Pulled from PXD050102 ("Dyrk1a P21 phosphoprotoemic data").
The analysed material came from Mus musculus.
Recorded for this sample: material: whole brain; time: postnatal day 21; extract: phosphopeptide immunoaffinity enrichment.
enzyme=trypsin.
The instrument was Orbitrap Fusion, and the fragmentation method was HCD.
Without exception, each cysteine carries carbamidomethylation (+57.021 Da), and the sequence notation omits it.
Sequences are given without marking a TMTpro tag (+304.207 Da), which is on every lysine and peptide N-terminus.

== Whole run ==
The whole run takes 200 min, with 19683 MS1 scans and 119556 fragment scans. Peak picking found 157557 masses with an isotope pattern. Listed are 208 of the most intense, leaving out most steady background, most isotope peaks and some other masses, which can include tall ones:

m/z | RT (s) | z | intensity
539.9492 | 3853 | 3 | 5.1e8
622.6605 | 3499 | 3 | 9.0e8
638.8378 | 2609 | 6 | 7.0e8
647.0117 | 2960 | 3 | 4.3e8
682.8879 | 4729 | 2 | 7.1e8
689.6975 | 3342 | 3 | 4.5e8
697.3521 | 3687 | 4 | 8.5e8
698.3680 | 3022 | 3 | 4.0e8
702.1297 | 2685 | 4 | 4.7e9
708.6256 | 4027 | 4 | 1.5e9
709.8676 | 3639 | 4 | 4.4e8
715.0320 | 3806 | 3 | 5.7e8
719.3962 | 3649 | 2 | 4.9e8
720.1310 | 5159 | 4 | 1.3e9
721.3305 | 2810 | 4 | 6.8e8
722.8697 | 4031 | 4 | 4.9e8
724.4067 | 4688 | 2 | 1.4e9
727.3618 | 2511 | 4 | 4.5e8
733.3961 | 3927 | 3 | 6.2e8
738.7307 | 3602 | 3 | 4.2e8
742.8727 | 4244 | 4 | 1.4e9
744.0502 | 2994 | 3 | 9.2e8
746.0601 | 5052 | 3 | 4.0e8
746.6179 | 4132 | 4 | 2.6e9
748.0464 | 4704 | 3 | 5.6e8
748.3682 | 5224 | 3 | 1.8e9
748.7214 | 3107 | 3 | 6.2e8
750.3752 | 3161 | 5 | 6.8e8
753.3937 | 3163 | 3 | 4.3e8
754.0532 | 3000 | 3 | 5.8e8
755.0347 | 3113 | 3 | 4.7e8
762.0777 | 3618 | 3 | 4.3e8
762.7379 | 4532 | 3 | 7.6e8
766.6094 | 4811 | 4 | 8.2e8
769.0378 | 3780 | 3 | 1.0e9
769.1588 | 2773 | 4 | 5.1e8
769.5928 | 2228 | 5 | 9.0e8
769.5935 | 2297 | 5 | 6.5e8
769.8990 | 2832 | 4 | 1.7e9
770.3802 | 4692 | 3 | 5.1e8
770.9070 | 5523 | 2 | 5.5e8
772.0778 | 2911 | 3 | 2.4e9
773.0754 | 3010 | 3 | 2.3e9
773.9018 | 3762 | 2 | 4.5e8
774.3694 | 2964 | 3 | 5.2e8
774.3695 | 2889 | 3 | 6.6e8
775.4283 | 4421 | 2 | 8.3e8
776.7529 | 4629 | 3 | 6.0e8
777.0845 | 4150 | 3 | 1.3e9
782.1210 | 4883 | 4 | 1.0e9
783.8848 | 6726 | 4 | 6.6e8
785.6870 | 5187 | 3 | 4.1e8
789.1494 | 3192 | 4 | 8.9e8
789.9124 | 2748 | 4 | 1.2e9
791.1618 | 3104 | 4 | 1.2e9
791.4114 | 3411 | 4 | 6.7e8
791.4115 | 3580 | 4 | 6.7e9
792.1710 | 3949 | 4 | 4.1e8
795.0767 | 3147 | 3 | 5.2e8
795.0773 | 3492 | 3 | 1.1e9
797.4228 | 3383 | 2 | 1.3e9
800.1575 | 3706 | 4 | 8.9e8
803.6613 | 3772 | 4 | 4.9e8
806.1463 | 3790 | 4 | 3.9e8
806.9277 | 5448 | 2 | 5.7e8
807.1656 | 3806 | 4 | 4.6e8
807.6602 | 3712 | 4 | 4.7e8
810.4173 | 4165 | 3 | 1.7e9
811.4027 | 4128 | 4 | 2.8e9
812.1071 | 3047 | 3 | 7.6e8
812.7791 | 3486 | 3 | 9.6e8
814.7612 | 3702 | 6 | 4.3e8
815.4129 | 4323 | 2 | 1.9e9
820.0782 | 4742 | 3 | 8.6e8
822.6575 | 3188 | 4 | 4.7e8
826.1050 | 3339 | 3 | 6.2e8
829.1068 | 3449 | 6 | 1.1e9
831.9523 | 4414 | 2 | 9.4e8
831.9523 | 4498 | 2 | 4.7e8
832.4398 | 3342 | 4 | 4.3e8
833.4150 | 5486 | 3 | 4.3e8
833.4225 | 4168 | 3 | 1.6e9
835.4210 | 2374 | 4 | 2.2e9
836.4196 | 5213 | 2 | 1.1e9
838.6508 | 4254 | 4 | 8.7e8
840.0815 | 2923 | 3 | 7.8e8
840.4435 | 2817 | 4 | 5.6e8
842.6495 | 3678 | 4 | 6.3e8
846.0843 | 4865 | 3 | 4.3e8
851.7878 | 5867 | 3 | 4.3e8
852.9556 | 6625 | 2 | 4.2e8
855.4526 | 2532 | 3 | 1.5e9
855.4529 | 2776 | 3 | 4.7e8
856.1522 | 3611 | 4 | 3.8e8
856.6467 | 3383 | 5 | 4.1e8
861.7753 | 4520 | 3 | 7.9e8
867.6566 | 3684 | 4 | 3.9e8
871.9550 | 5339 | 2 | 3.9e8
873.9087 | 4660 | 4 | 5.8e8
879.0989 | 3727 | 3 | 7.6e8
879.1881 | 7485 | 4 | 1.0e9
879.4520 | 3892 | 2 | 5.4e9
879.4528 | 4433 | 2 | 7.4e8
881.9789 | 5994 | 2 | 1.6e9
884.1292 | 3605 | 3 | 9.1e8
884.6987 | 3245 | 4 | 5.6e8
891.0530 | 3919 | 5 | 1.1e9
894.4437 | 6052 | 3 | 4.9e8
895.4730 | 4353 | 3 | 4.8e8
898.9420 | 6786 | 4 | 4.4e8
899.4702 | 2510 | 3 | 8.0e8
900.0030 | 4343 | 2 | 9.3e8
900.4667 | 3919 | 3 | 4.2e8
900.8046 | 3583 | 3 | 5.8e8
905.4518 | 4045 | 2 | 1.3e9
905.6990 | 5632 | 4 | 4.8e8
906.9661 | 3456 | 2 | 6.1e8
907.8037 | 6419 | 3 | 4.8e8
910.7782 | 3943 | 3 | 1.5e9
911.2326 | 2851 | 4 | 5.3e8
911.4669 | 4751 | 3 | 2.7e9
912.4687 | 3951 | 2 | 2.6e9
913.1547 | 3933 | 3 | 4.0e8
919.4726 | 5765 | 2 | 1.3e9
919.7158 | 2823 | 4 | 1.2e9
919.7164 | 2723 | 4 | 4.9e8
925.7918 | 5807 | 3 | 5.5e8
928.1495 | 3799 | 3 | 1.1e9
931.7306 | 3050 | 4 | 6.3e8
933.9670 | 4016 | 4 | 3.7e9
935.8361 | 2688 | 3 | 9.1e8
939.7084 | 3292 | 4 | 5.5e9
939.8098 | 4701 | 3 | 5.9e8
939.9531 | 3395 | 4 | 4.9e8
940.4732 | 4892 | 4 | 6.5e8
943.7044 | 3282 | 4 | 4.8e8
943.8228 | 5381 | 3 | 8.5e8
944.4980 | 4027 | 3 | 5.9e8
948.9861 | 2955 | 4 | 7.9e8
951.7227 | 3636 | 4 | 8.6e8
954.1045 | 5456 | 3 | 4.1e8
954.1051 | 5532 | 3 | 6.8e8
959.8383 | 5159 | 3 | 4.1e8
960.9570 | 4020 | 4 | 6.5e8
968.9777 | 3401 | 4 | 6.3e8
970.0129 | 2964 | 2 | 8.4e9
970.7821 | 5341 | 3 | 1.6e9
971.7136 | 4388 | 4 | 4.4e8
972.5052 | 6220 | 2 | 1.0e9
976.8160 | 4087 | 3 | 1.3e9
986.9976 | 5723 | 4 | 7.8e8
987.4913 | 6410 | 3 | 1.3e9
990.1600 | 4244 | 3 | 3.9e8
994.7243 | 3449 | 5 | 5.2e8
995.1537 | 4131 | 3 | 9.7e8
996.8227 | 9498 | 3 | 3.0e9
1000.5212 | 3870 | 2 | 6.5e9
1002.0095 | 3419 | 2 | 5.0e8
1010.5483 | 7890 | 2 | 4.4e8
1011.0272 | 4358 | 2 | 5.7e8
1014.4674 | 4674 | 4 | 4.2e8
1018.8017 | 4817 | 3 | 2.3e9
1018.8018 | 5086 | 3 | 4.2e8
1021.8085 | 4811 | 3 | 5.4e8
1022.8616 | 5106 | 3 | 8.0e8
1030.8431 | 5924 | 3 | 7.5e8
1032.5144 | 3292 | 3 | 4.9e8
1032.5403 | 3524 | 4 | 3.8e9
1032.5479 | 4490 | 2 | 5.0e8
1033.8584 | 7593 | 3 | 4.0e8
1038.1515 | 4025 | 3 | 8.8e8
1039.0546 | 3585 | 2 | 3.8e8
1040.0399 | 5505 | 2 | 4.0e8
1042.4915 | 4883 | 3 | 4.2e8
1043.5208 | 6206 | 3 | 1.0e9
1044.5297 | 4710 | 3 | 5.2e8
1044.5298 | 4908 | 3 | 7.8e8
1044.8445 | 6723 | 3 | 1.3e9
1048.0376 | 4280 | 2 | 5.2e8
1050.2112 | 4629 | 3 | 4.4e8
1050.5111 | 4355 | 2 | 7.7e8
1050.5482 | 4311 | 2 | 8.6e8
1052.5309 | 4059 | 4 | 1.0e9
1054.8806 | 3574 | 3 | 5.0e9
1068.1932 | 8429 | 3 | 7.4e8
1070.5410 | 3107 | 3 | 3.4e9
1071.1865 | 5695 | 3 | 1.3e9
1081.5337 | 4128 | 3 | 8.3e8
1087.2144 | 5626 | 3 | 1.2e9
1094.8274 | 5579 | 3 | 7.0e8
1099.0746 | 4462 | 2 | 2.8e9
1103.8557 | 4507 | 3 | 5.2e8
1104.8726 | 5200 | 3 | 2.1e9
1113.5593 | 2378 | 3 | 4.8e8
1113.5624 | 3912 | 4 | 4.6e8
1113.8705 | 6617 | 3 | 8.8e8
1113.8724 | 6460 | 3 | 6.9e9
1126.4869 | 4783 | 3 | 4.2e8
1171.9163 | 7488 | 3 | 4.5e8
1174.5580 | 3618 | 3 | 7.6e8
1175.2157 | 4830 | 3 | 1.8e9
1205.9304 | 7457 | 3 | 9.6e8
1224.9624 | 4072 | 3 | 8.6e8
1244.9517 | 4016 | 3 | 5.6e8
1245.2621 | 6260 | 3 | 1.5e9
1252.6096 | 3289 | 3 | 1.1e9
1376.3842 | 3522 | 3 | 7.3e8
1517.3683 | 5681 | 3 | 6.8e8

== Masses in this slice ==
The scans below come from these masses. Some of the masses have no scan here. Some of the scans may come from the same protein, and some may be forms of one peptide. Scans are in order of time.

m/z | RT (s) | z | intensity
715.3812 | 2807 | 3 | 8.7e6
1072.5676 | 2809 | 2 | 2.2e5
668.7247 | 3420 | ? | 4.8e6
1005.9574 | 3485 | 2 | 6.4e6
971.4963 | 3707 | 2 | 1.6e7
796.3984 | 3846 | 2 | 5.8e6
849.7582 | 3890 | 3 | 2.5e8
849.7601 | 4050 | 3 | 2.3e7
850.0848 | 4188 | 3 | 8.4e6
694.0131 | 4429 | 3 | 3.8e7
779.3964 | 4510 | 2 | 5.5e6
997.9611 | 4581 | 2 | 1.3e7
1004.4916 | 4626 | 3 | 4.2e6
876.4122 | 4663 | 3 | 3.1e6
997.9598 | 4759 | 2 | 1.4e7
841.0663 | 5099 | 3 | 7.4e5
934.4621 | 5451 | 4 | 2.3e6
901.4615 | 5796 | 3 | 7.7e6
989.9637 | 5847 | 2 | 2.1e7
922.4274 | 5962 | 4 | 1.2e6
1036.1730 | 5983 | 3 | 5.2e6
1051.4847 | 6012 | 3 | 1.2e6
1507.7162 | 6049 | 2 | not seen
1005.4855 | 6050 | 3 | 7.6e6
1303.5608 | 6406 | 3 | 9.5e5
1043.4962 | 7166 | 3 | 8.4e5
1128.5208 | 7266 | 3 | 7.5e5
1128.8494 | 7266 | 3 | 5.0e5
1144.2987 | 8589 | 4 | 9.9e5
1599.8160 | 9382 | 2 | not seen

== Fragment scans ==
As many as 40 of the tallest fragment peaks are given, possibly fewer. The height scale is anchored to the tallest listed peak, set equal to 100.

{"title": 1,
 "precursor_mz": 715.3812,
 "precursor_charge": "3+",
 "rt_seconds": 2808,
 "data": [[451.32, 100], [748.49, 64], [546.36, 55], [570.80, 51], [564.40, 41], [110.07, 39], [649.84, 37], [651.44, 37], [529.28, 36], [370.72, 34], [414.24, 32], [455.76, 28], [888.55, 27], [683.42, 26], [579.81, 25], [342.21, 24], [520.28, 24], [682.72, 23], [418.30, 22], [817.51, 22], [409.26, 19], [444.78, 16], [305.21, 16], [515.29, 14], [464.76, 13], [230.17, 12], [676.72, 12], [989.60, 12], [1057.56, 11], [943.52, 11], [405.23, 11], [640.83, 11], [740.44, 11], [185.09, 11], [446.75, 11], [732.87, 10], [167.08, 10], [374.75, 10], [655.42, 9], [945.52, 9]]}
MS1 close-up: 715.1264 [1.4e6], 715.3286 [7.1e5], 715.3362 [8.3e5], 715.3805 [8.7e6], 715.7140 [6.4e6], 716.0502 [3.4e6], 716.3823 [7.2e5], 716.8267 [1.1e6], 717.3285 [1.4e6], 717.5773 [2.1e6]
Likeliest peptide: LQHGSTETAS[Phospho]PSIK
Probability: 0.99
Source protein: Neuron navigator 1 (Nav1, Q8CH77)
Peak identities:
* 110.07 = imm H
* 167.08 = int PS-H2O
* 185.09 = int PS
* 305.21 = tag ion
* 342.21 = b3++
* 370.72 = b4++
* 374.75 = y4++
* 405.23 = b5-H2O++
* 409.26 = y5-H3PO4++
* 414.24 = b5++
* 418.30 = b1
* 444.78 = y6-H3PO4++
* 451.32 = y1
* 455.76 = b6-H2O++
* 464.76 = b6++
* 520.28 = b7-H2O++
* 529.28 = b7++
* 546.36 = b2
* 564.40 = y2
* 570.80 = b8-H2O++
* 579.81 = b8++
* 649.84 = b10-H3PO4++
* 651.44 = y3
* 655.42 = a3
* 682.72 = precursor-H3PO4+++
* 683.42 = b3
* 740.44 = b4
* 748.49 = y4
* 817.51 = y5-H3PO4
* 888.55 = y6-H3PO4
* 989.60 = y7-H3PO4
* 1057.56 = b7

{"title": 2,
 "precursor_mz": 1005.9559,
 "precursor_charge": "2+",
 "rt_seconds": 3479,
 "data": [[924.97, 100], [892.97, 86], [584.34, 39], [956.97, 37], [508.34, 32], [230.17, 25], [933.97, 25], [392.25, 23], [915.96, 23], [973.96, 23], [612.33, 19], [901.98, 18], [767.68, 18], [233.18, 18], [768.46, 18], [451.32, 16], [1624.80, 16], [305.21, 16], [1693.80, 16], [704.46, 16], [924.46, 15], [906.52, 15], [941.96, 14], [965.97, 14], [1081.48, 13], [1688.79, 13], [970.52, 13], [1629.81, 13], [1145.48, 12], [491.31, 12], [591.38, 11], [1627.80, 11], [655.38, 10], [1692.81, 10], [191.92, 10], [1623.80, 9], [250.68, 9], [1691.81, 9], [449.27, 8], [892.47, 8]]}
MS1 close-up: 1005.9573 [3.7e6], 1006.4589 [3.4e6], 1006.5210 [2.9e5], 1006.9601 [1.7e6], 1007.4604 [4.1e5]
Likeliest peptide: SGYM[Oxidation]S[Phospho]DSDLM[Oxidation]GK
Probability: 0.98
Source protein: Neuron navigator 1 (Nav1, Q8CH77)
Peak identities:
* 305.21 = tag ion
* 392.25 = b1
* 449.27 = b2
* 451.32 = y1
* 508.34 = y2
* 584.34 = a3
* 591.38 = y3-CH4SO
* 612.33 = b3
* 655.38 = y3
* 704.46 = y4-CH4SO
* 768.46 = y4
* 906.52 = y6-CH4SO
* 956.97 = precursor-H3PO4++
* 970.52 = y6
* 973.96 = precursor-CH4SO++
* 1145.48 = b8-H3PO4

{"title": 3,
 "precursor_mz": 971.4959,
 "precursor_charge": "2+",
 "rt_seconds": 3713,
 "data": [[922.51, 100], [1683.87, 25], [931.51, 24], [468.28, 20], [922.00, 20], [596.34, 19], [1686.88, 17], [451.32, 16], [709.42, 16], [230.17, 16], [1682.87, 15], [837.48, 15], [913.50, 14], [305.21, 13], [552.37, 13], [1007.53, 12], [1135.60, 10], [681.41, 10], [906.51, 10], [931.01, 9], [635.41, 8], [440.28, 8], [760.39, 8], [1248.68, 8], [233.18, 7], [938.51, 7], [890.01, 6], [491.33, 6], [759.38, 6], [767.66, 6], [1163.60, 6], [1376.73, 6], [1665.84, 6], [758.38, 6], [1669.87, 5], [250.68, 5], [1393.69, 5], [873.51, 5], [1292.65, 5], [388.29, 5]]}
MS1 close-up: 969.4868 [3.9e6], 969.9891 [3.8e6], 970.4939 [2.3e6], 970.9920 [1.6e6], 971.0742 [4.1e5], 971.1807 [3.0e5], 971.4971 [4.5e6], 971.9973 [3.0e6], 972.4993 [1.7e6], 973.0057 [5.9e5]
Likeliest peptide: YQLQS[Phospho]QEETK
Probability: 0.99
Source protein: Neuron navigator 1 (Nav1, Q8CH77)
Peak identities:
* 305.21 = tag ion
* 440.28 = a1
* 451.32 = y1
* 468.28 = b1
* 552.37 = y2
* 596.34 = b2
* 681.41 = y3
* 709.42 = b3
* 837.48 = b4
* 906.51 = b5-H3PO4
* 922.51 = precursor-H3PO4++
* 938.51 = y5
* 1007.53 = y6-H3PO4
* 1135.60 = y7-H3PO4
* 1163.60 = b7-H3PO4
* 1248.68 = y8-H3PO4
* 1292.65 = b8-H3PO4
* 1376.73 = y9-H3PO4
* 1393.69 = b9-H3PO4

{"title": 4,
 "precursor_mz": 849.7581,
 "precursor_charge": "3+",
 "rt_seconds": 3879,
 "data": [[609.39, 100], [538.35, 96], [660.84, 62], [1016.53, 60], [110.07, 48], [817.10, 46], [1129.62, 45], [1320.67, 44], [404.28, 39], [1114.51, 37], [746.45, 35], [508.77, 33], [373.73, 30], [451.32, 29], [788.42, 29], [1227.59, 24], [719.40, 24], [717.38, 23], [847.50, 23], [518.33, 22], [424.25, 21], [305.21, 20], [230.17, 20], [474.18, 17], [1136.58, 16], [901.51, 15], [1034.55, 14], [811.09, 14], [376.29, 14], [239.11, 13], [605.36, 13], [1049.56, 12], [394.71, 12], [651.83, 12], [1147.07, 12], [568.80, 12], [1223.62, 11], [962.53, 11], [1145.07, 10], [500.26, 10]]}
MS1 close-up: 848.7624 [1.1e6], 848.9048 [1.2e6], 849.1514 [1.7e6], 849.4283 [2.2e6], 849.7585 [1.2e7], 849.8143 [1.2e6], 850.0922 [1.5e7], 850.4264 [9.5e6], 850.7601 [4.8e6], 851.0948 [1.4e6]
Likeliest peptide: VNSNS[Phospho]LDLPSSSDTHASK
Probability: 0.99
Source protein: Neuron navigator 1 (Nav1, Q8CH77)
Peak identities:
* 110.07 = imm H
* 239.11 = int TH
* 305.21 = tag ion
* 373.73 = y4++
* 376.29 = a1
* 404.28 = b1
* 424.25 = y5++
* 451.32 = y1
* 474.18 = int PSSSD
* 518.33 = b2
* 538.35 = y2
* 568.80 = y8++
* 605.36 = b3
* 609.39 = y3
* 651.83 = y10-H2O++
* 660.84 = y10++
* 717.38 = y11++
* 719.40 = b4
* 746.45 = y4
* 788.42 = b5-H3PO4
* 817.10 = precursor-H3PO4+++
* 847.50 = y5
* 901.51 = b6-H3PO4
* 962.53 = y6
* 1016.53 = b7-H3PO4
* 1049.56 = y7
* 1114.51 = b7
* 1129.62 = b8-H3PO4
* 1136.58 = y8
* 1223.62 = y9
* 1227.59 = b8
* 1320.67 = y10

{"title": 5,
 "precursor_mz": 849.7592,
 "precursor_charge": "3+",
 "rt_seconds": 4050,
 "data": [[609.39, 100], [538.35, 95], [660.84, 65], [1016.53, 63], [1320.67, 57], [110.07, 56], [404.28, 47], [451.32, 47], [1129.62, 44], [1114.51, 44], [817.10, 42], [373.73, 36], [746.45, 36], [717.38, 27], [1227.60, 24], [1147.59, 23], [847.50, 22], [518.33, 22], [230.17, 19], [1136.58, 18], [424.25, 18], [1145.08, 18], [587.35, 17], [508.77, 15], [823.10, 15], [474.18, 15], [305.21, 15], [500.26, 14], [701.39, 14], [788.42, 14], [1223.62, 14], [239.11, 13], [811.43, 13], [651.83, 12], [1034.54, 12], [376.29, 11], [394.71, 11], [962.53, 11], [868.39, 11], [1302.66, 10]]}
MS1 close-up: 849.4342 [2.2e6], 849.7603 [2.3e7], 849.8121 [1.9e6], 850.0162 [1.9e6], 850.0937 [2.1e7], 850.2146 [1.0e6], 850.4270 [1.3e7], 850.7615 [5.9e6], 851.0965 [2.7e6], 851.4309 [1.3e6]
The same precursor as scan 4, but 3 min later. A modification may sit on another residue here, which would move the fragments between the two sites. Recurring here: that scan's y5, y5++, y6, y8, y9, y10, y10++ and y11++.
Likeliest peptide: VNS[Phospho]NSLDLPSSSDTHASK
Probability: 0.95
Source protein: Neuron navigator 1 (Nav1, Q8CH77)
Peak identities:
* 110.07 = imm H
* 239.11 = int TH
* 305.21 = tag ion
* 373.73 = y4++
* 376.29 = a1
* 404.28 = b1
* 424.25 = y5++
* 451.32 = y1
* 474.18 = int PSSSD
* 518.33 = b2
* 538.35 = y2
* 587.35 = b3-H3PO4
* 609.39 = y3
* 651.83 = y10-H2O++
* 660.84 = y10++
* 701.39 = b4-H3PO4
* 717.38 = y11++
* 746.45 = y4
* 788.42 = b5-H3PO4
* 817.10 = precursor-H3PO4+++
* 847.50 = y5
* 868.39 = b5-H2O
* 962.53 = y6
* 1016.53 = b7-H3PO4
* 1114.51 = b7
* 1129.62 = b8-H3PO4
* 1136.58 = y8
* 1223.62 = y9
* 1227.60 = b8
* 1302.66 = y10-H2O
* 1320.67 = y10

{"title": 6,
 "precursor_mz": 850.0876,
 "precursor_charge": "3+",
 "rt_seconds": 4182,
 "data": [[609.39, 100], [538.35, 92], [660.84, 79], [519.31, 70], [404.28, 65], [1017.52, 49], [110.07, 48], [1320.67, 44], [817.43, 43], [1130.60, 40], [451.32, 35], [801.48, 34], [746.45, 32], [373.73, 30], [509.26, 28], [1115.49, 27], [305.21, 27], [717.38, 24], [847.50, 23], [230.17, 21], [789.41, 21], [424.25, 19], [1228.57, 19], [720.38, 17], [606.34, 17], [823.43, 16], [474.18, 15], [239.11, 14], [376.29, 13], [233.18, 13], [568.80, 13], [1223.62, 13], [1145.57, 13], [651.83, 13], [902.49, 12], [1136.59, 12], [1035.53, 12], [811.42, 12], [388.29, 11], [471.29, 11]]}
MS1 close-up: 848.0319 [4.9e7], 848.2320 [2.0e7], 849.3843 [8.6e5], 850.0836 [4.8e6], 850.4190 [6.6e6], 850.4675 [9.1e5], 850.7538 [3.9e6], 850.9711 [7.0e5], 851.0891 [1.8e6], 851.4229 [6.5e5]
Against scan 5, this peptide measures about 0.99 Da heavier. Recurring here: that scan's y4++, y5, y5++, y8, y9, y10, y10++ and y11++. Shifted by that mass: that scan's b2 to 519.31, b7 to 1115.49, b8 to 1228.57.
Likeliest peptide: VN[Deamidated]S[Phospho]NSLDLPSSSDTHASK
Probability: 0.90
Source protein: Neuron navigator 1 (Nav1, Q8CH77)
Peak identities:
* 110.07 = imm H
* 239.11 = int TH
* 305.21 = tag ion
* 373.73 = y4++
* 376.29 = a1
* 404.28 = b1
* 424.25 = y5++
* 451.32 = y1
* 474.18 = int PSSSD
* 519.31 = b2
* 538.35 = y2
* 568.80 = y8++
* 609.39 = y3
* 651.83 = y10-H2O++
* 660.84 = y10++
* 717.38 = y11++
* 746.45 = y4
* 789.41 = b5-H3PO4
* 817.43 = precursor-H3PO4+++
* 847.50 = y5
* 902.49 = b6-H3PO4
* 1017.52 = b7-H3PO4
* 1115.49 = b7
* 1130.60 = b8-H3PO4
* 1136.59 = y8
* 1223.62 = y9
* 1228.57 = b8
* 1320.67 = y10

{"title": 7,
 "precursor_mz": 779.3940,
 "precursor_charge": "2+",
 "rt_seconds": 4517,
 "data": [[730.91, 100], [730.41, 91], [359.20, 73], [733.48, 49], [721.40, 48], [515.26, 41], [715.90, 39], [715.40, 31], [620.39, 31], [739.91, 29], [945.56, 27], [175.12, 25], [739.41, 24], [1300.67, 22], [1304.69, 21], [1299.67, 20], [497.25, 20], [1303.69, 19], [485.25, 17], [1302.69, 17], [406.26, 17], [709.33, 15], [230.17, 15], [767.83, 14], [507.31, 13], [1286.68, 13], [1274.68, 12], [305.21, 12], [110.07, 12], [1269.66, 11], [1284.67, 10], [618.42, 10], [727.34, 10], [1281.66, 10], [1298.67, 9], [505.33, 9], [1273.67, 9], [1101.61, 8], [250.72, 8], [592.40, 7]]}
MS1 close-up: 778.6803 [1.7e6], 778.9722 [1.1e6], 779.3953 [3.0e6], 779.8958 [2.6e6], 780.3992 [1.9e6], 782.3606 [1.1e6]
Likeliest peptide: TTLLPDSS[Phospho]PSR
Probability: 0.95
Could also be: TTLLPDS[Phospho]SPSR, probability 0.05
Localization is not certain.
Source protein: NHS-like protein 1 (Nhsl1, Q8CAF4)
Peak identities (first sequence):
* 175.12 = y1
* 305.21 = tag ion
* 359.20 = y3
* 406.26 = b1
* 507.31 = b2
* 515.26 = y5-H3PO4
* 592.40 = a3
* 620.39 = b3
* 727.34 = y7-H3PO4
* 730.41 = precursor-H3PO4++
* 730.91 = precursor-H3PO4++ isotope
* 733.48 = b4
* 945.56 = b6
* 1101.61 = b8-H3PO4

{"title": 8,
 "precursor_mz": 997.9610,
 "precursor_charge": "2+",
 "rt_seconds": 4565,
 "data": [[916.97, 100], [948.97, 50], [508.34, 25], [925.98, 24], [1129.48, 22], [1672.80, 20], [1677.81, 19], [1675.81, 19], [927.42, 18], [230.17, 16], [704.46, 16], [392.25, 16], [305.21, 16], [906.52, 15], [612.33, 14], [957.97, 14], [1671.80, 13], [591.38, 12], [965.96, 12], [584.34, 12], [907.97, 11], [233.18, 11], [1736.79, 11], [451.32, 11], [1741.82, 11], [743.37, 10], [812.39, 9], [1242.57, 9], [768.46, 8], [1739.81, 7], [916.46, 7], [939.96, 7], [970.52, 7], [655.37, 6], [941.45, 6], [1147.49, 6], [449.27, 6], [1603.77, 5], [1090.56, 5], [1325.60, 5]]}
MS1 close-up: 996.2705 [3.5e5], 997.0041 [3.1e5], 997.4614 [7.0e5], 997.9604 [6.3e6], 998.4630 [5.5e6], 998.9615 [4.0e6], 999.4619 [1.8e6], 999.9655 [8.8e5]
Compared with scan 2, this peptide measures about 15.99 Da lighter. Shared peaks include scan 2's b1, b2, b3, y1, y2, y3, y4 and y6.
Likeliest peptide: SGYMS[Phospho]DSDLM[Oxidation]GK
Probability: 0.98
Source protein: Neuron navigator 1 (Nav1, Q8CH77)
Peak identities:
* 305.21 = tag ion
* 392.25 = b1
* 449.27 = b2
* 451.32 = y1
* 508.34 = y2
* 584.34 = a3
* 591.38 = y3-CH4SO
* 612.33 = b3
* 655.37 = y3
* 704.46 = y4-CH4SO
* 743.37 = b4
* 768.46 = y4
* 812.39 = b5-H3PO4
* 906.52 = y6-CH4SO
* 927.42 = b6-H3PO4
* 948.97 = precursor-H3PO4++
* 965.96 = precursor-CH4SO++
* 970.52 = y6
* 1129.48 = b8-H3PO4
* 1242.57 = b9-H3PO4

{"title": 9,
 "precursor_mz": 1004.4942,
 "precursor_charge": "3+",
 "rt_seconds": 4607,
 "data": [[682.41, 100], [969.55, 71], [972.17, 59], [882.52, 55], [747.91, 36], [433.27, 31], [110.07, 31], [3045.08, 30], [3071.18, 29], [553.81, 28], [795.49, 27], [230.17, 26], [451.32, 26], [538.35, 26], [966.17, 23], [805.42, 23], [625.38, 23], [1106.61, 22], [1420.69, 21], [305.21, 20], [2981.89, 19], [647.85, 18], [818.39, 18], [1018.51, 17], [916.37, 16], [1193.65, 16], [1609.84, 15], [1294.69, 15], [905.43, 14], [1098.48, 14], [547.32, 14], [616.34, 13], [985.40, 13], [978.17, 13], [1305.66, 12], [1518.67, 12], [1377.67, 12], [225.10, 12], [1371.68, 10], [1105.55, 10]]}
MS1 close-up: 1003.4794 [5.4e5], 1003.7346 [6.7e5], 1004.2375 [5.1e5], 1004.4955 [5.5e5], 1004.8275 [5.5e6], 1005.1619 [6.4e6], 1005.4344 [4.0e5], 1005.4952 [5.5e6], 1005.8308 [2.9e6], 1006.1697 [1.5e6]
Likeliest peptide: QNS[Phospho]SDSISSLNSITSHSSIGSSK
Probability: 0.85
Could also be: QNSS[Phospho]DSISSLNSITSHSSIGSSK, probability 0.15
Localization is not certain.
Source protein: Neuron navigator 1 (Nav1, Q8CH77)
Peak identities (first sequence):
* 110.07 = imm H
* 225.10 = int SH
* 305.21 = tag ion
* 433.27 = b1
* 451.32 = y1
* 538.35 = y2
* 547.32 = b2
* 553.81 = y8++
* 616.34 = b3-H3PO4
* 625.38 = y3
* 647.85 = y10++
* 682.41 = y4
* 747.91 = y12++
* 795.49 = y5
* 818.39 = b5-H3PO4
* 882.52 = y6
* 905.43 = b6-H3PO4
* 916.37 = b5
* 969.55 = y7
* 985.40 = b6-H2O
* 1018.51 = b7-H3PO4
* 1098.48 = b7-H2O
* 1105.55 = b8-H3PO4
* 1106.61 = y8
* 1193.65 = y9
* 1294.69 = y10
* 1305.66 = b10-H3PO4

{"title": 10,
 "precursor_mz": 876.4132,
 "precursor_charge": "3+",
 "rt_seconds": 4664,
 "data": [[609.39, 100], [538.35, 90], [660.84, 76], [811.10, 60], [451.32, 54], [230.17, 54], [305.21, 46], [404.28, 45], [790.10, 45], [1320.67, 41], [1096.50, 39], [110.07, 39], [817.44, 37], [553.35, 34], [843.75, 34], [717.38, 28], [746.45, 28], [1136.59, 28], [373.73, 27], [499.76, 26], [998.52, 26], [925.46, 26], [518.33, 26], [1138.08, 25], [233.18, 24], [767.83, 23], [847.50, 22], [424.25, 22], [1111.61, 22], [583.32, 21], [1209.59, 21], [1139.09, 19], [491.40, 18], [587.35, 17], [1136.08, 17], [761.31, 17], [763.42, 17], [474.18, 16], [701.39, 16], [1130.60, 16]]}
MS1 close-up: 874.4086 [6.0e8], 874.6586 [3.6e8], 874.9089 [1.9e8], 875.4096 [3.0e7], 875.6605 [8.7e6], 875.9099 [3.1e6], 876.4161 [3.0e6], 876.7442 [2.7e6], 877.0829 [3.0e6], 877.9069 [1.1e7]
Against scan 5, the neutral mass is about 79.96 Da heavier. Shared peaks include scan 5's y4, y4++, y5, y5++, y8, y10, y10++ and y11++.
Likeliest peptide: VNS[Phospho]NS[Phospho]LDLPSSSDTHASK
Probability: 0.99
Source protein: Neuron navigator 1 (Nav1, Q8CH77)
Peak identities:
* 110.07 = imm H
* 305.21 = tag ion
* 373.73 = y4++
* 404.28 = b1
* 424.25 = y5++
* 451.32 = y1
* 474.18 = int PSSSD
* 518.33 = b2
* 538.35 = y2
* 587.35 = b3-H3PO4
* 609.39 = y3
* 660.84 = y10++
* 701.39 = b4-H3PO4
* 717.38 = y11++
* 746.45 = y4
* 843.75 = precursor-H3PO4+++
* 847.50 = y5
* 1096.50 = b7-H3PO4
* 1136.59 = y8
* 1209.59 = b8-H3PO4
* 1320.67 = y10

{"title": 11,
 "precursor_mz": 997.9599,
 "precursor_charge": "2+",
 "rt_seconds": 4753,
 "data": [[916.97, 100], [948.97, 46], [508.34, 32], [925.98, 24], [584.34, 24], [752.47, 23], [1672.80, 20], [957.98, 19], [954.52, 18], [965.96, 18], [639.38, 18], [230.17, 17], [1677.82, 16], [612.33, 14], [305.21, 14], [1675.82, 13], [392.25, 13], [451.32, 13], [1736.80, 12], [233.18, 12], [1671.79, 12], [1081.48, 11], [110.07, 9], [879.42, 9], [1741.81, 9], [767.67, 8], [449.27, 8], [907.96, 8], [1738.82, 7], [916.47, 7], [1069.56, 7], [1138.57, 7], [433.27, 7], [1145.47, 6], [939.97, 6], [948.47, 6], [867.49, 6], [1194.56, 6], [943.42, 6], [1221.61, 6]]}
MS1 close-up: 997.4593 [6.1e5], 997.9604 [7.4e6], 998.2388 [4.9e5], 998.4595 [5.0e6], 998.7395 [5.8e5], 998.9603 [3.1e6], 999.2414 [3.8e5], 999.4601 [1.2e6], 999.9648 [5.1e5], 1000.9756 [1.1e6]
The same precursor as scan 8, but 3 min later. A modification may sit on another residue here, which would move the fragments between the two sites. Recurring here: that scan's b1, b2, b3, y1 and y2.
Likeliest peptide: SGYM[Oxidation]S[Phospho]DSDLMGK
Probability: 0.99
Source protein: Neuron navigator 1 (Nav1, Q8CH77)
Peak identities:
* 305.21 = tag ion
* 392.25 = b1
* 449.27 = b2
* 451.32 = y1
* 508.34 = y2
* 584.34 = a3
* 612.33 = b3
* 639.38 = y3
* 752.47 = y4
* 867.49 = y5
* 943.42 = b6-H3PO4
* 948.97 = precursor-H3PO4++
* 954.52 = y6
* 965.96 = precursor-CH4SO++
* 1069.56 = y7
* 1138.57 = y8-H3PO4
* 1145.47 = b8-H3PO4

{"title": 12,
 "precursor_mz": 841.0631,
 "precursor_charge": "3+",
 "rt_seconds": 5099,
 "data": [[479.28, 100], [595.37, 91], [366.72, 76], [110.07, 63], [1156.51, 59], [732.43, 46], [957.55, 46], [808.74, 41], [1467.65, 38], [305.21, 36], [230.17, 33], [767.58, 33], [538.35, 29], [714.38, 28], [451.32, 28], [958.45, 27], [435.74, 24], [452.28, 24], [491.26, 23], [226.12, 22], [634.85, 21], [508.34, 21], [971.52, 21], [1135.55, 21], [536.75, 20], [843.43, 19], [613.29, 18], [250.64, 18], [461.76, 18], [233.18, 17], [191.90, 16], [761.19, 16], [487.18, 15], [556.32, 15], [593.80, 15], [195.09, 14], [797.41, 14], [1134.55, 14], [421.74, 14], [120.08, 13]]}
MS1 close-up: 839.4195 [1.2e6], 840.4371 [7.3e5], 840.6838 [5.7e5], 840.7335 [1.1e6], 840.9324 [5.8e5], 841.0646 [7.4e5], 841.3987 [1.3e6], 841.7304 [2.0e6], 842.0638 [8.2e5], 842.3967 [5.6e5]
Likeliest peptide: FFDENES[Phospho]PVDPQHGSK
Probability: 0.99
Source protein: Protein GOLM2 (Golm2, Q6P2L7)
Peak identities:
* 110.07 = imm H
* 120.08 = imm F
* 195.09 = int HG
* 226.12 = int PQ
* 305.21 = tag ion
* 366.72 = y4++
* 421.74 = y5-H2O++
* 451.32 = y1
* 452.28 = b1
* 479.28 = y6++
* 538.35 = y2
* 595.37 = y3
* 634.85 = y9++
* 714.38 = b3
* 732.43 = y4
* 843.43 = b4
* 957.55 = y6

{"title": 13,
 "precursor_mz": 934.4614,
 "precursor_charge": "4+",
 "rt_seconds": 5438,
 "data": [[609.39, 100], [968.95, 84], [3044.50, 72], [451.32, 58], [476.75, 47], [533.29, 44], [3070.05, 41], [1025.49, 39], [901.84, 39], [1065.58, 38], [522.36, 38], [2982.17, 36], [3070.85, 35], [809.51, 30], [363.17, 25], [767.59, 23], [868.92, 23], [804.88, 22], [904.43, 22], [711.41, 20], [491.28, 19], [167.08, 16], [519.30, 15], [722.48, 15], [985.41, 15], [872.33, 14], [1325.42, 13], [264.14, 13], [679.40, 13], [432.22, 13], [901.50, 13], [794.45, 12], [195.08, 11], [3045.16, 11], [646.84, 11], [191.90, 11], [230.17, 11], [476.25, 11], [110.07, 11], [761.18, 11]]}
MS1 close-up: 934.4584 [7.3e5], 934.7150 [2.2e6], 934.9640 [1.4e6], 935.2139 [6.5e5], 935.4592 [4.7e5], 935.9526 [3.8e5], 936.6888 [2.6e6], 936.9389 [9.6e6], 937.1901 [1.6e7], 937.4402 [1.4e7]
Likeliest peptide: HSHTAGGLPESDDQAELPS[Phospho]PPALSM[Oxidation]SLSAK
Probability: 0.85
Could also be: HSHTAGGLPESDDQAELPSPPALS[Phospho]M[Oxidation]SLSAK, probability 0.05
Localization is not certain.
Source protein: Neuron navigator 1 (Nav1, Q8CH77)
Peak identities (first sequence):
* 110.07 = imm H
* 451.32 = y1
* 476.75 = b7++
* 522.36 = y2
* 533.29 = b8++
* 609.39 = y3
* 679.40 = y11-CH4SO++
* 711.41 = y11++
* 722.48 = y4
* 794.45 = y13-H3PO4++
* 804.88 = b13++
* 809.51 = y5
* 868.92 = b14++
* 904.43 = b15++
* 968.95 = b16++
* 1025.49 = b17++
* 1065.58 = b8

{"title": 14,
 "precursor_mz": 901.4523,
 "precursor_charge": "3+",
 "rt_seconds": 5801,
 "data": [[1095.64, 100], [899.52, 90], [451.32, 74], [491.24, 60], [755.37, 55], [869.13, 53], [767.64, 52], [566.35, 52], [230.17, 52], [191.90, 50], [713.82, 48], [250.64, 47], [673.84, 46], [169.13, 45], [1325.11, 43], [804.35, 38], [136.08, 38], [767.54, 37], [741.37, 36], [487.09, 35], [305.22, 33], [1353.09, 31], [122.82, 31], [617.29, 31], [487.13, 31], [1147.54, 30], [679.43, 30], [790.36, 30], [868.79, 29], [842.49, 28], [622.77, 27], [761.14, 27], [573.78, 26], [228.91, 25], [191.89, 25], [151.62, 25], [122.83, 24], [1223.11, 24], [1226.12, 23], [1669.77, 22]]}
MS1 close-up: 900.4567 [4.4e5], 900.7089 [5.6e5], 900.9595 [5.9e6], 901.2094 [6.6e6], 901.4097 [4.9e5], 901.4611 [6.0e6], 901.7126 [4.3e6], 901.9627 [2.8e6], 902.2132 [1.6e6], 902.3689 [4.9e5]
Likeliest peptide: SDRGS[Phospho]GQGDSLYPVGYLDK
Probability: 0.60
Could also be: S[Phospho]DRGSGQGDSLYPVGYLDK, probability 0.35
Localization is not certain.
Source protein: ER membrane protein complex subunit 4 (Emc4, Q9CZX9)
Peak identities (first sequence):
* 136.08 = imm Y
* 305.22 = tag ion
* 451.32 = y1
* 566.35 = y2
* 573.78 = b9-H3PO4++
* 617.29 = b10-H3PO4++
* 622.77 = b9++
* 673.84 = b11-H3PO4++
* 679.43 = y3
* 713.82 = b11-H2O++
* 755.37 = b12-H3PO4++
* 804.35 = b12++
* 842.49 = y4
* 868.79 = precursor-H3PO4+++
* 869.13 = precursor-H3PO4+++ isotope
* 899.52 = y5
* 1095.64 = y7
* 1147.54 = y18-NH3++

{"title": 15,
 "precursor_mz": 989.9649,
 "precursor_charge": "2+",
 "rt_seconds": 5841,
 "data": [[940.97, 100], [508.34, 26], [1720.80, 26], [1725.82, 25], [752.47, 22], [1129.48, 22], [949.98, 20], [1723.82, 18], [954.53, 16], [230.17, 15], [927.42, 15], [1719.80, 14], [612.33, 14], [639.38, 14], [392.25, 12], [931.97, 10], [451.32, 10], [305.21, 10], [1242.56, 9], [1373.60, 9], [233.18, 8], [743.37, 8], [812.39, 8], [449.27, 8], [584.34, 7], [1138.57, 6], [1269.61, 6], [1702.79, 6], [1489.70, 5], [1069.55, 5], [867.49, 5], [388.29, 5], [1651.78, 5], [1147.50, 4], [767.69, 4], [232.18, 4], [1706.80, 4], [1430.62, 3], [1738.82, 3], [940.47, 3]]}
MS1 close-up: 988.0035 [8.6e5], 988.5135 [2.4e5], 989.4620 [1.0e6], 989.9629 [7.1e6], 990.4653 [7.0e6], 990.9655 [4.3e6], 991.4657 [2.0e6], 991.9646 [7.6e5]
Against scan 11, the neutral mass is about 15.99 Da lighter. The peaks in common include scan 11's b3, y1, y2, y3, y4, y5, y6 and y7.
Likeliest peptide: SGYMS[Phospho]DSDLMGK
Probability: 0.99
Source protein: Neuron navigator 1 (Nav1, Q8CH77)
Peak identities:
* 305.21 = tag ion
* 392.25 = b1
* 449.27 = b2
* 451.32 = y1
* 508.34 = y2
* 584.34 = a3
* 612.33 = b3
* 639.38 = y3
* 743.37 = b4
* 752.47 = y4
* 812.39 = b5-H3PO4
* 867.49 = y5
* 927.42 = b6-H3PO4
* 940.97 = precursor-H3PO4++
* 954.53 = y6
* 1069.55 = y7
* 1129.48 = b8-H3PO4
* 1138.57 = y8-H3PO4
* 1242.56 = b9-H3PO4
* 1269.61 = y9-H3PO4
* 1373.60 = b10-H3PO4
* 1430.62 = b11-H3PO4
* 1489.70 = y11-H3PO4

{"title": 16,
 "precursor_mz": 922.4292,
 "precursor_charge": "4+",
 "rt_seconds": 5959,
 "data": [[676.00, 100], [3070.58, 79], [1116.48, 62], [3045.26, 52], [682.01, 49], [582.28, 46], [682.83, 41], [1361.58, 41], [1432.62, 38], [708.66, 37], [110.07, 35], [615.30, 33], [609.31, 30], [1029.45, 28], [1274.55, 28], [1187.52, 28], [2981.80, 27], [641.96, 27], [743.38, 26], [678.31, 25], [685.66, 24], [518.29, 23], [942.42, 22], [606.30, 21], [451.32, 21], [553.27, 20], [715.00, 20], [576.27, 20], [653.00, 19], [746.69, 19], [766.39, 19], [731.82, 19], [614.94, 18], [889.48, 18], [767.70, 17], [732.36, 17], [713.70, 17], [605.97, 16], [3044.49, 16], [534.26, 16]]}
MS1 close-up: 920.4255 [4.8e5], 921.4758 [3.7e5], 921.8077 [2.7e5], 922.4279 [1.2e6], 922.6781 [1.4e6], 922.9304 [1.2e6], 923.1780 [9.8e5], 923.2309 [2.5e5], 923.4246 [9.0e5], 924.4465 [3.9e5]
Likeliest peptide: S[Phospho]GSFRDPTDDVHGSVLSLASSASSTYSSAEER
Probability: 0.60
Could also be: SGS[Phospho]FRDPTDDVHGSVLSLASSASSTYSSAEER, probability 0.25
Localization is not certain.
Source protein: Neuron navigator 1 (Nav1, Q8CH77)
Peak identities (first sequence):
* 110.07 = imm H
* 518.29 = b3-H3PO4
* 614.94 = b14+++
* 678.31 = y6
* 682.83 = b10-H3PO4++
* 685.66 = b16+++
* 731.82 = b10++
* 732.36 = b11-H3PO4++
* 942.42 = y8
* 1029.45 = y9
* 1116.48 = y10
* 1187.52 = y11
* 1274.55 = y12
* 1361.58 = y13
* 1432.62 = y14

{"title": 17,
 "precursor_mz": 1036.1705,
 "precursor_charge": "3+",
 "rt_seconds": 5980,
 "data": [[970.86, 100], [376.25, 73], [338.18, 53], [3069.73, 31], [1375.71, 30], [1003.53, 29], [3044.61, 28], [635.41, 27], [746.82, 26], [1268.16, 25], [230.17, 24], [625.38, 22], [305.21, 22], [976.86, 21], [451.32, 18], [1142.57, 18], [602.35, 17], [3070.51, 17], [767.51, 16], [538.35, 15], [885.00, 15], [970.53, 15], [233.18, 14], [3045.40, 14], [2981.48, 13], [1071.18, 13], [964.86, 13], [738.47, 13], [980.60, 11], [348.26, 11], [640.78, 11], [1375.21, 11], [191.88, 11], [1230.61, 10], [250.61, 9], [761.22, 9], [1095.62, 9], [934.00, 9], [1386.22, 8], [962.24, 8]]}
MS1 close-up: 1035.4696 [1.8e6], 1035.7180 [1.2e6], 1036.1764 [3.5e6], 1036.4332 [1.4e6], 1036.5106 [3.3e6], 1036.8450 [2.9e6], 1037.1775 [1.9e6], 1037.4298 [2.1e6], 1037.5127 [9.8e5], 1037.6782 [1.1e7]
Likeliest peptide: APEAAVS[Phospho]DDGKS[Phospho]DDELLSSK
Probability: 0.90
Source protein: Neuron navigator 1 (Nav1, Q8CH77)
Peak identities:
* 305.21 = tag ion
* 348.26 = a1
* 376.25 = b1
* 451.32 = y1
* 538.35 = y2
* 602.35 = b3
* 625.38 = y3
* 738.47 = y4
* 885.00 = y11-H3PO4++
* 934.00 = y11++
* 980.60 = y6
* 1003.53 = precursor-H3PO4+++
* 1095.62 = y7
* 1142.57 = b9-H3PO4

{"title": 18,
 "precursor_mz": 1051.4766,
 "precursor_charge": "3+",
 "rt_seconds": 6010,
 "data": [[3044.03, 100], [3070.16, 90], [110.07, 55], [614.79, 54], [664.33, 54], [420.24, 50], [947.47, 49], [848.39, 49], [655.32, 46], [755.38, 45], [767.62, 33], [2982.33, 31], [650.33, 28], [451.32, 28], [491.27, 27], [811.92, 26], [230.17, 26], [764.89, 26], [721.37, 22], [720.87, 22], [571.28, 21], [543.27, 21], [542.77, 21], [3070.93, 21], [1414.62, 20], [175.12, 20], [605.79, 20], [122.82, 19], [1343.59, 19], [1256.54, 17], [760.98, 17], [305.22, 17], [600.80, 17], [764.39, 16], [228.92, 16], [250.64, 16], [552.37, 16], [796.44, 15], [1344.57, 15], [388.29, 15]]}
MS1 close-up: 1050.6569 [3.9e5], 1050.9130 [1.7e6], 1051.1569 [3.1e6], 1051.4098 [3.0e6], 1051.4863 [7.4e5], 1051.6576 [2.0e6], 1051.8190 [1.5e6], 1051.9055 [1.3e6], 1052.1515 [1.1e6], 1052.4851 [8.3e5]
Likeliest peptide: DPTDDVHGSVLSLASSASS[Phospho]TYSSAEER
Probability: 0.25
Could also be: DPTDDVHGSVLSLASSAS[Phospho]STYSSAEER, probability 0.20; DPTDDVHGSVLSLASSASSTYSS[Phospho]AEER, probability 0.20; DPTDDVHGSVLSLASSASSTYS[Phospho]SAEER, probability 0.20
Localization is not certain.
Source protein: Neuron navigator 1 (Nav1, Q8CH77), if the peptide is right
Peak identities (first sequence):
* 110.07 = imm H
* 175.12 = y1
* 305.22 = tag ion
* 420.24 = b1
* 542.77 = b7++
* 543.27 = b7++ isotope
* 571.28 = b8++
* 605.79 = b9-H2O++
* 614.79 = b9++
* 655.32 = b10-H2O++
* 664.33 = b10++
* 720.87 = b11++
* 721.37 = b11++ isotope
* 755.38 = b12-H2O++
* 764.39 = b12++
* 764.89 = b12++ isotope
* 811.92 = b13-H2O++
* 848.39 = b5
* 947.47 = b6
* 1256.54 = y12-H3PO4
* 1343.59 = y13-H3PO4
* 1414.62 = y14-H3PO4

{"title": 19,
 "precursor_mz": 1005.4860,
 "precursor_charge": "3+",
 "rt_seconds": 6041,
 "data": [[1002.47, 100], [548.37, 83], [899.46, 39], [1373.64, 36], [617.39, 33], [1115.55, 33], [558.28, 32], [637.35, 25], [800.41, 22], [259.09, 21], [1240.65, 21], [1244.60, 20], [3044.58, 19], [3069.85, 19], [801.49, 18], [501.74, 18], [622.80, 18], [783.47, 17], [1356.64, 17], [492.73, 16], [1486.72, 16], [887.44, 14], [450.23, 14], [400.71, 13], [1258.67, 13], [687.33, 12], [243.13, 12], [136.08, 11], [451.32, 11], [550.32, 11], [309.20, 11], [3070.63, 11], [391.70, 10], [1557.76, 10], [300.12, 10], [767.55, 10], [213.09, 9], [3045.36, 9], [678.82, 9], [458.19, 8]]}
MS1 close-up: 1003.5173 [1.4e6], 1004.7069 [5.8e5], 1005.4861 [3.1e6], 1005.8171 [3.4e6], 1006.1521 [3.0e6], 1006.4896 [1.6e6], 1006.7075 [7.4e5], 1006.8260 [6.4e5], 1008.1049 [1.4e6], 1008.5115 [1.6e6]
Likeliest peptide: SASSYSDIEEIATPDSSAPSS[Phospho]PK
Probability: 0.99
Source protein: Neuron navigator 1 (Nav1, Q8CH77)
Peak identities:
* 136.08 = imm Y
* 213.09 = int PD
* 243.13 = int IE
* 259.09 = int EE
* 300.12 = int PDS
* 309.20 = y3-H3PO4++
* 450.23 = y5++
* 451.32 = y1
* 458.19 = int PDSSA
* 548.37 = y2
* 550.32 = b3
* 617.39 = y3-H3PO4
* 637.35 = b4
* 678.82 = y10++
* 800.41 = b5
* 801.49 = y5-H3PO4
* 887.44 = b6
* 899.46 = y5
* 1002.47 = b7
* 1115.55 = b8
* 1244.60 = b9
* 1258.67 = y10-H3PO4
* 1356.64 = y10
* 1373.64 = b10
* 1486.72 = b11
* 1557.76 = b12

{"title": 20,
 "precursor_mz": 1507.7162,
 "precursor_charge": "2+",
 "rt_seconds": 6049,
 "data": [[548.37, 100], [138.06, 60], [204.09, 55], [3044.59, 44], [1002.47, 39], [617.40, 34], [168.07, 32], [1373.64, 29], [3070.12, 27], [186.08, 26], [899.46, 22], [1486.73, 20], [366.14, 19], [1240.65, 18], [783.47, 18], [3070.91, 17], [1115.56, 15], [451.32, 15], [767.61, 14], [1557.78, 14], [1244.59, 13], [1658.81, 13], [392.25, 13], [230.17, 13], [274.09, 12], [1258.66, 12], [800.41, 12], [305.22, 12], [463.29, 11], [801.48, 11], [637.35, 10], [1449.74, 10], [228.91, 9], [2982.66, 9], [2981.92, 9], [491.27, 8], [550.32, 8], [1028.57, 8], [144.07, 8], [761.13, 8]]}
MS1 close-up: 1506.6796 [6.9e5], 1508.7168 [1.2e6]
The same neutral mass as scan 19, at another charge and at about the same time. Shared peaks include scan 19's b8, b9, b10, b11, b12, y1, y2 and y5.
Likeliest peptide: SASSYSDIEEIATPDSSAPSS[Phospho]PK
Probability: 0.98
Source protein: Neuron navigator 1 (Nav1, Q8CH77)
Peak identities:
* 305.22 = tag ion
* 392.25 = b1
* 451.32 = y1
* 463.29 = b2
* 548.37 = y2
* 550.32 = b3
* 617.40 = y3-H3PO4
* 637.35 = b4
* 800.41 = b5
* 801.48 = y5-H3PO4
* 899.46 = y5
* 1002.47 = b7
* 1115.56 = b8
* 1244.59 = b9
* 1258.66 = y10-H3PO4
* 1373.64 = b10
* 1486.73 = b11
* 1557.78 = b12
* 1658.81 = b13

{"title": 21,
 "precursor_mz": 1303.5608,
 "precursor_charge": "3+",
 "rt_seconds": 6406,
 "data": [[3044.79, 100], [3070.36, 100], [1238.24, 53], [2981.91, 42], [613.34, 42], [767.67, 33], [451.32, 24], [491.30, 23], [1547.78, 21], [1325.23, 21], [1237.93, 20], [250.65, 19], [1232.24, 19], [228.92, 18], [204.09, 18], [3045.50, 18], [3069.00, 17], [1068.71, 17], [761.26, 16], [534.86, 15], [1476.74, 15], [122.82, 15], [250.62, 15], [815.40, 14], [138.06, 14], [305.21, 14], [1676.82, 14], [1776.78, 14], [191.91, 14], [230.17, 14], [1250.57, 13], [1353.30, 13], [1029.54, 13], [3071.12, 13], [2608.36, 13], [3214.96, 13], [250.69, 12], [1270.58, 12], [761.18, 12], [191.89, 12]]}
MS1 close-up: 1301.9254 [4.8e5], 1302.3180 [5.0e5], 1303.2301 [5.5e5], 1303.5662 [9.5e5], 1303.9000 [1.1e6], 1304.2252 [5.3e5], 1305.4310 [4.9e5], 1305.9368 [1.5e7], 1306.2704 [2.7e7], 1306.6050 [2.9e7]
Likeliest peptide: S[Phospho]LCS[Phospho]EDHDGYYTTTHEAGNLYTLSDGLGNPR picked at isotope +1
Probability: 0.15
Could also be: S[Phospho]LCSEDHDGYYTT[Phospho]THEAGNLYTLSDGLGNPR picked at isotope +1, probability 0.10; S[Phospho]LCSEDHDGYYTTT[Phospho]HEAGNLYTLSDGLGNPR picked at isotope +1, probability 0.05; S[Phospho]LCSEDHDGYYT[Phospho]TTHEAGNLYTLSDGLGNPR picked at isotope +1, probability 0.05
Localization is not certain.
Source protein: NHS-like protein 1 (Nhsl1, Q8CAF4), if the peptide is right
Peak identities (first sequence):
* 305.21 = tag ion
* 613.34 = y6
* 815.40 = y8
* 1029.54 = y10
* 1476.74 = y14
* 1547.78 = y15
* 1676.82 = y16

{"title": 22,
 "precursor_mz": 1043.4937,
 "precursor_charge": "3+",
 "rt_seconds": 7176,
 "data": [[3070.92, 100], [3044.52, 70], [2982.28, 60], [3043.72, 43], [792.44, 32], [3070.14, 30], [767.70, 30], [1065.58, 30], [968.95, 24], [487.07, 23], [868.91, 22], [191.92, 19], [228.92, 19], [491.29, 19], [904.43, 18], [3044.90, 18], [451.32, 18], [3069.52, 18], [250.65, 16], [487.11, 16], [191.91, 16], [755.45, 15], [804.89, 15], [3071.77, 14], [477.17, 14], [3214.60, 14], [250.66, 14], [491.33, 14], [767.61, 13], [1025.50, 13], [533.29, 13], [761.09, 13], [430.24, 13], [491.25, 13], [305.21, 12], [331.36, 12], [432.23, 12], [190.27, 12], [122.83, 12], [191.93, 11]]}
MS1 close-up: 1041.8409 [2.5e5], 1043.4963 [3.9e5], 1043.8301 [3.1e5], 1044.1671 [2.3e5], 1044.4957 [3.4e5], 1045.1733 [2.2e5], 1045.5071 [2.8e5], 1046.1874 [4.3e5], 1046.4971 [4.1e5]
Likeliest peptide: HSHTAGGLPESDDQAELPS[Phospho]PPALSMSL
Probability: 0.45
Could also be: HSHTAGGLPESDDQAELPSPPALS[Phospho]MSL, probability 0.10
Localization is not certain.
Source protein: Neuron navigator 1 (Nav1, Q8CH77), if the peptide is right
Peak identities (first sequence):
* 305.21 = tag ion
* 533.29 = b8++
* 804.89 = b13++
* 868.91 = b14++
* 904.43 = b15++
* 968.95 = b16++
* 1025.50 = b17++
* 1065.58 = b8

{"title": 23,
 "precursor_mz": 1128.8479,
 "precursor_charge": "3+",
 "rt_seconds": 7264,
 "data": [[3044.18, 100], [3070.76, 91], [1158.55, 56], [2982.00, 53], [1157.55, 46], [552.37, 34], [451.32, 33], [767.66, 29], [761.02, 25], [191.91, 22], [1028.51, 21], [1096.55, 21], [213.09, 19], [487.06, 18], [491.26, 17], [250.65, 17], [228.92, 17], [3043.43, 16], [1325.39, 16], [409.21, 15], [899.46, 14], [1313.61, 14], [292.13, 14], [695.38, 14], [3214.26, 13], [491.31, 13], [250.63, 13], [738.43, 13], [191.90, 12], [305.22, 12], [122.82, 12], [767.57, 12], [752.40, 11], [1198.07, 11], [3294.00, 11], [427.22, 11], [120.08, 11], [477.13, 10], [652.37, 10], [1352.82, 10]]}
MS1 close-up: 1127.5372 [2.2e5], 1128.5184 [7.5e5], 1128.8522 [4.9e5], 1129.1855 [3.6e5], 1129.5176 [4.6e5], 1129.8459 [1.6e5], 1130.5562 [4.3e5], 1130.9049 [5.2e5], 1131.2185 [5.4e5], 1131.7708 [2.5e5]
Likeliest peptide: MSATGFEEPDLTYQVSESDSS[Phospho]GETK picked at isotope +1
Probability: 0.35
Could also be: MSATGFEEPDLTYQVSESDS[Phospho]SGETK picked at isotope +1, probability 0.30; MSATGFEEPDLTYQVSES[Phospho]DSSGETK picked at isotope +1, probability 0.25
Localization is not certain.
Source protein: Serum response factor (Srf, Q9JM73)
Peak identities (first sequence):
* 120.08 = imm F
* 305.22 = tag ion
* 427.22 = int PDLT
* 451.32 = y1
* 552.37 = y2
* 738.43 = y4
* 752.40 = b5
* 899.46 = b6
* 1028.51 = b7
* 1096.55 = y8-H3PO4
* 1157.55 = b8
* 1158.55 = b8 isotope

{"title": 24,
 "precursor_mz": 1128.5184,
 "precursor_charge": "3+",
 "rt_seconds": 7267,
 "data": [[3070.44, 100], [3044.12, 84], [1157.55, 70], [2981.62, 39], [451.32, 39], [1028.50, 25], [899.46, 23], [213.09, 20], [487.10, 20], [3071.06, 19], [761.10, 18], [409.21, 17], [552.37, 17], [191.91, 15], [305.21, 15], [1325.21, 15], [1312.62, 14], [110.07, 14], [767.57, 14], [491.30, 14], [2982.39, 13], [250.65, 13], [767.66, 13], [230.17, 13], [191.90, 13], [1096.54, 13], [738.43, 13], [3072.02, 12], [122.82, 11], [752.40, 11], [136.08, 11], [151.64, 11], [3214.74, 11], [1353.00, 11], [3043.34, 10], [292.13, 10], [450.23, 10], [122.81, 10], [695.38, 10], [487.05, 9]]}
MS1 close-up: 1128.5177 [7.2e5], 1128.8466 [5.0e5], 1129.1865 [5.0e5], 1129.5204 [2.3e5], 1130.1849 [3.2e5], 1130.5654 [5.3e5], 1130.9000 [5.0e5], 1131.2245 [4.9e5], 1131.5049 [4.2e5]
Likeliest peptide: MSATGFEEPDLTYQVSESDSS[Phospho]GETK
Probability: 0.35
Could also be: MSATGFEEPDLTYQVSESDS[Phospho]SGETK, probability 0.30; MSATGFEEPDLTYQVSES[Phospho]DSSGETK, probability 0.25
Localization is not certain.
Source protein: Serum response factor (Srf, Q9JM73)
Peak identities (first sequence):
* 136.08 = imm Y
* 305.21 = tag ion
* 451.32 = y1
* 552.37 = y2
* 695.38 = b4
* 738.43 = y4
* 752.40 = b5
* 899.46 = b6
* 1028.50 = b7
* 1096.54 = y8-H3PO4
* 1157.55 = b8
* 1312.62 = y10-H3PO4

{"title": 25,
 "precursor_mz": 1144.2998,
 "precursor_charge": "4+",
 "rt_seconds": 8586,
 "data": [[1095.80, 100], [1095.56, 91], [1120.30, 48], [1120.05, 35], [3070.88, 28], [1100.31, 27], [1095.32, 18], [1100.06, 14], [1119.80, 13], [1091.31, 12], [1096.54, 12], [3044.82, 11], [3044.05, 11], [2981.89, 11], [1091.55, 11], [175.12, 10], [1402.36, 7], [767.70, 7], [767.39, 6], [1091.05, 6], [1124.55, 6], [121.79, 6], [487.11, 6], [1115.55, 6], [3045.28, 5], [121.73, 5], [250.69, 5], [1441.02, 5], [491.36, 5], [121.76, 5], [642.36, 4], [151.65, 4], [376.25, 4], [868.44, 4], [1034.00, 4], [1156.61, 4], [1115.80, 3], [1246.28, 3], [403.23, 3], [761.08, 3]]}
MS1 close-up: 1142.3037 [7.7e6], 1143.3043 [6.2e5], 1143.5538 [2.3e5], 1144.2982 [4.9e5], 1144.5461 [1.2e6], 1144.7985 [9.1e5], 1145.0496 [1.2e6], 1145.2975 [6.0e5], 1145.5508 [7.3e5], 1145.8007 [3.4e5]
Likeliest peptide: AFEDTADDAGELIEERPPFPAATAPLAQPERGS[Phospho]LGS[Phospho]LDR
Probability: 0.40
Could also be: AFEDTADDAGELIEERPPFPAAT[Phospho]APLAQPERGSLGS[Phospho]LDR, probability 0.15
Localization is not certain.
Source protein: Splicing regulator ARVCF (Arvcf, P98203), if the peptide is right
Peak identities (first sequence):
* 175.12 = y1
* 376.25 = b1
* 403.23 = y3
* 642.36 = y6-H3PO4
* 767.39 = b4
* 868.44 = b5
* 1034.00 = b16++
* 1119.80 = precursor-H3PO4++++
* 1120.05 = precursor-H3PO4++++ isotope
* 1120.30 = precursor-H3PO4++++ 2nd isotope

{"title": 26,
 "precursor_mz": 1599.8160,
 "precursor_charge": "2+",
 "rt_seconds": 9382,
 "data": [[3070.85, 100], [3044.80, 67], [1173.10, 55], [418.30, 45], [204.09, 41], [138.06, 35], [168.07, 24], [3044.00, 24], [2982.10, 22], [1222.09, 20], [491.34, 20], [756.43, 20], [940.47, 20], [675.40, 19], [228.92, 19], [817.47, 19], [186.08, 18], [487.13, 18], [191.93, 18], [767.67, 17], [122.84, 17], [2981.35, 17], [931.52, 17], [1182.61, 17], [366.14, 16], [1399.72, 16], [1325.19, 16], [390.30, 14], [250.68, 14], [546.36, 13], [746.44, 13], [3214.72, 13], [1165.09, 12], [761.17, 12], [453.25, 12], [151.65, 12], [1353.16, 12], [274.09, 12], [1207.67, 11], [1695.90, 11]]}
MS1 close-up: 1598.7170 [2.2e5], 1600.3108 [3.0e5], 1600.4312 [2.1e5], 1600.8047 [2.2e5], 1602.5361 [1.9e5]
Likeliest peptide: LQEAANYIES[Phospho]PDRETILDPNLQATL
Probability: 0.90
Source protein: Neuron navigator 1 (Nav1, Q8CH77)
Peak identities:
* 390.30 = a1
* 418.30 = b1
* 453.25 = int PNLQ
* 546.36 = b2
* 675.40 = b3
* 746.44 = b4
* 756.43 = y7
* 817.47 = b5
* 931.52 = b6
* 1173.10 = b18-H3PO4++
* 1207.67 = b8
* 1222.09 = b18++
* 1695.90 = y15

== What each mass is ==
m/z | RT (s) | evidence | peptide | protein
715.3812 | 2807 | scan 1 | LQHGSTETAS[Phospho]PSIK | Nav1
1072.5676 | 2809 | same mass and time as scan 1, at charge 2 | LQHGSTETAS[Phospho]PSIK | Nav1
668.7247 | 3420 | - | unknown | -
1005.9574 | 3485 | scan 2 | SGYM[Oxidation]S[Phospho]DSDLM[Oxidation]GK | Nav1
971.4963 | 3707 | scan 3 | YQLQS[Phospho]QEETK | Nav1
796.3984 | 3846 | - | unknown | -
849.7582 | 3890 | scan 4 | VNSNS[Phospho]LDLPSSSDTHASK | Nav1
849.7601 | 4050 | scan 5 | VNS[Phospho]NSLDLPSSSDTHASK | Nav1
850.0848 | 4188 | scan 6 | VN[Deamidated]S[Phospho]NSLDLPSSSDTHASK | Nav1
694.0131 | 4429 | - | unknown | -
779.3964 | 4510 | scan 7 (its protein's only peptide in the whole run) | TTLLPDSS[Phospho]PSR (site uncertain) | Nhsl1 (rests on one peptide)
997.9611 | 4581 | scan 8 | SGYMS[Phospho]DSDLM[Oxidation]GK | Nav1
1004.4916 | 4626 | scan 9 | QNS[Phospho]SDSISSLNSITSHSSIGSSK (site uncertain) | Nav1
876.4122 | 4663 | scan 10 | VNS[Phospho]NS[Phospho]LDLPSSSDTHASK | Nav1
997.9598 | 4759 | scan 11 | SGYM[Oxidation]S[Phospho]DSDLMGK | Nav1
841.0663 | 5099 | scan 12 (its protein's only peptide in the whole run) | FFDENES[Phospho]PVDPQHGSK | Golm2 (rests on one peptide)
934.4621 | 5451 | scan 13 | HSHTAGGLPESDDQAELPS[Phospho]PPALSM[Oxidation]SLSAK (site uncertain) | Nav1
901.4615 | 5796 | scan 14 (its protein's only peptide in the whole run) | SDRGS[Phospho]GQGDSLYPVGYLDK (site uncertain) | Emc4 (rests on one peptide)
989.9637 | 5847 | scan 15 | SGYMS[Phospho]DSDLMGK | Nav1
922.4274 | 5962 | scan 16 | S[Phospho]GSFRDPTDDVHGSVLSLASSASSTYSSAEER (site uncertain) | Nav1
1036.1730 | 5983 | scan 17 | APEAAVS[Phospho]DDGKS[Phospho]DDELLSSK | Nav1
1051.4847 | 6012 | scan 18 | DPTDDVHGSVLSLASSASS[Phospho]TYSSAEER (only a guess) | Nav1, if the peptide is right
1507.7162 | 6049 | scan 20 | SASSYSDIEEIATPDSSAPSS[Phospho]PK | Nav1
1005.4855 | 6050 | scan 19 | SASSYSDIEEIATPDSSAPSS[Phospho]PK | Nav1
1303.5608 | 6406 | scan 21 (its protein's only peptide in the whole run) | S[Phospho]LCS[Phospho]EDHDGYYTTTHEAGNLYTLSDGLGNPR picked at isotope +1 (only a guess) | Nhsl1, if the peptide is right (rests on one peptide)
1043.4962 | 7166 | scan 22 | HSHTAGGLPESDDQAELPS[Phospho]PPALSMSL (only a guess) | Nav1, if the peptide is right
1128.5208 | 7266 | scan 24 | MSATGFEEPDLTYQVSESDSS[Phospho]GETK (site uncertain) | Srf
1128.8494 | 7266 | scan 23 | MSATGFEEPDLTYQVSESDSS[Phospho]GETK picked at isotope +1 (site uncertain) | Srf
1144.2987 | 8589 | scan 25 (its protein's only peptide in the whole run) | AFEDTADDAGELIEERPPFPAATAPLAQPERGS[Phospho]LGS[Phospho]LDR (only a guess) | Arvcf, if the peptide is right (rests on one peptide)
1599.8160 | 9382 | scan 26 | LQEAANYIES[Phospho]PDRETILDPNLQATL | Nav1

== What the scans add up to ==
- Scans 1, 2, 3, 4, 5, 6, 8, 9, 10, 11, 13, 15, 16, 17, 19, 20 and 26: 10 peptides of Neuron navigator 1 (Nav1, Q8CH77). These scans cover residues 191-210, 390-401, 806-823, 948-957, 961-990, 1044-1075, 1177-1199, 1231-1267 and 1851-1875 of its 1875 residues. Scans 18 and 22 may belong here too.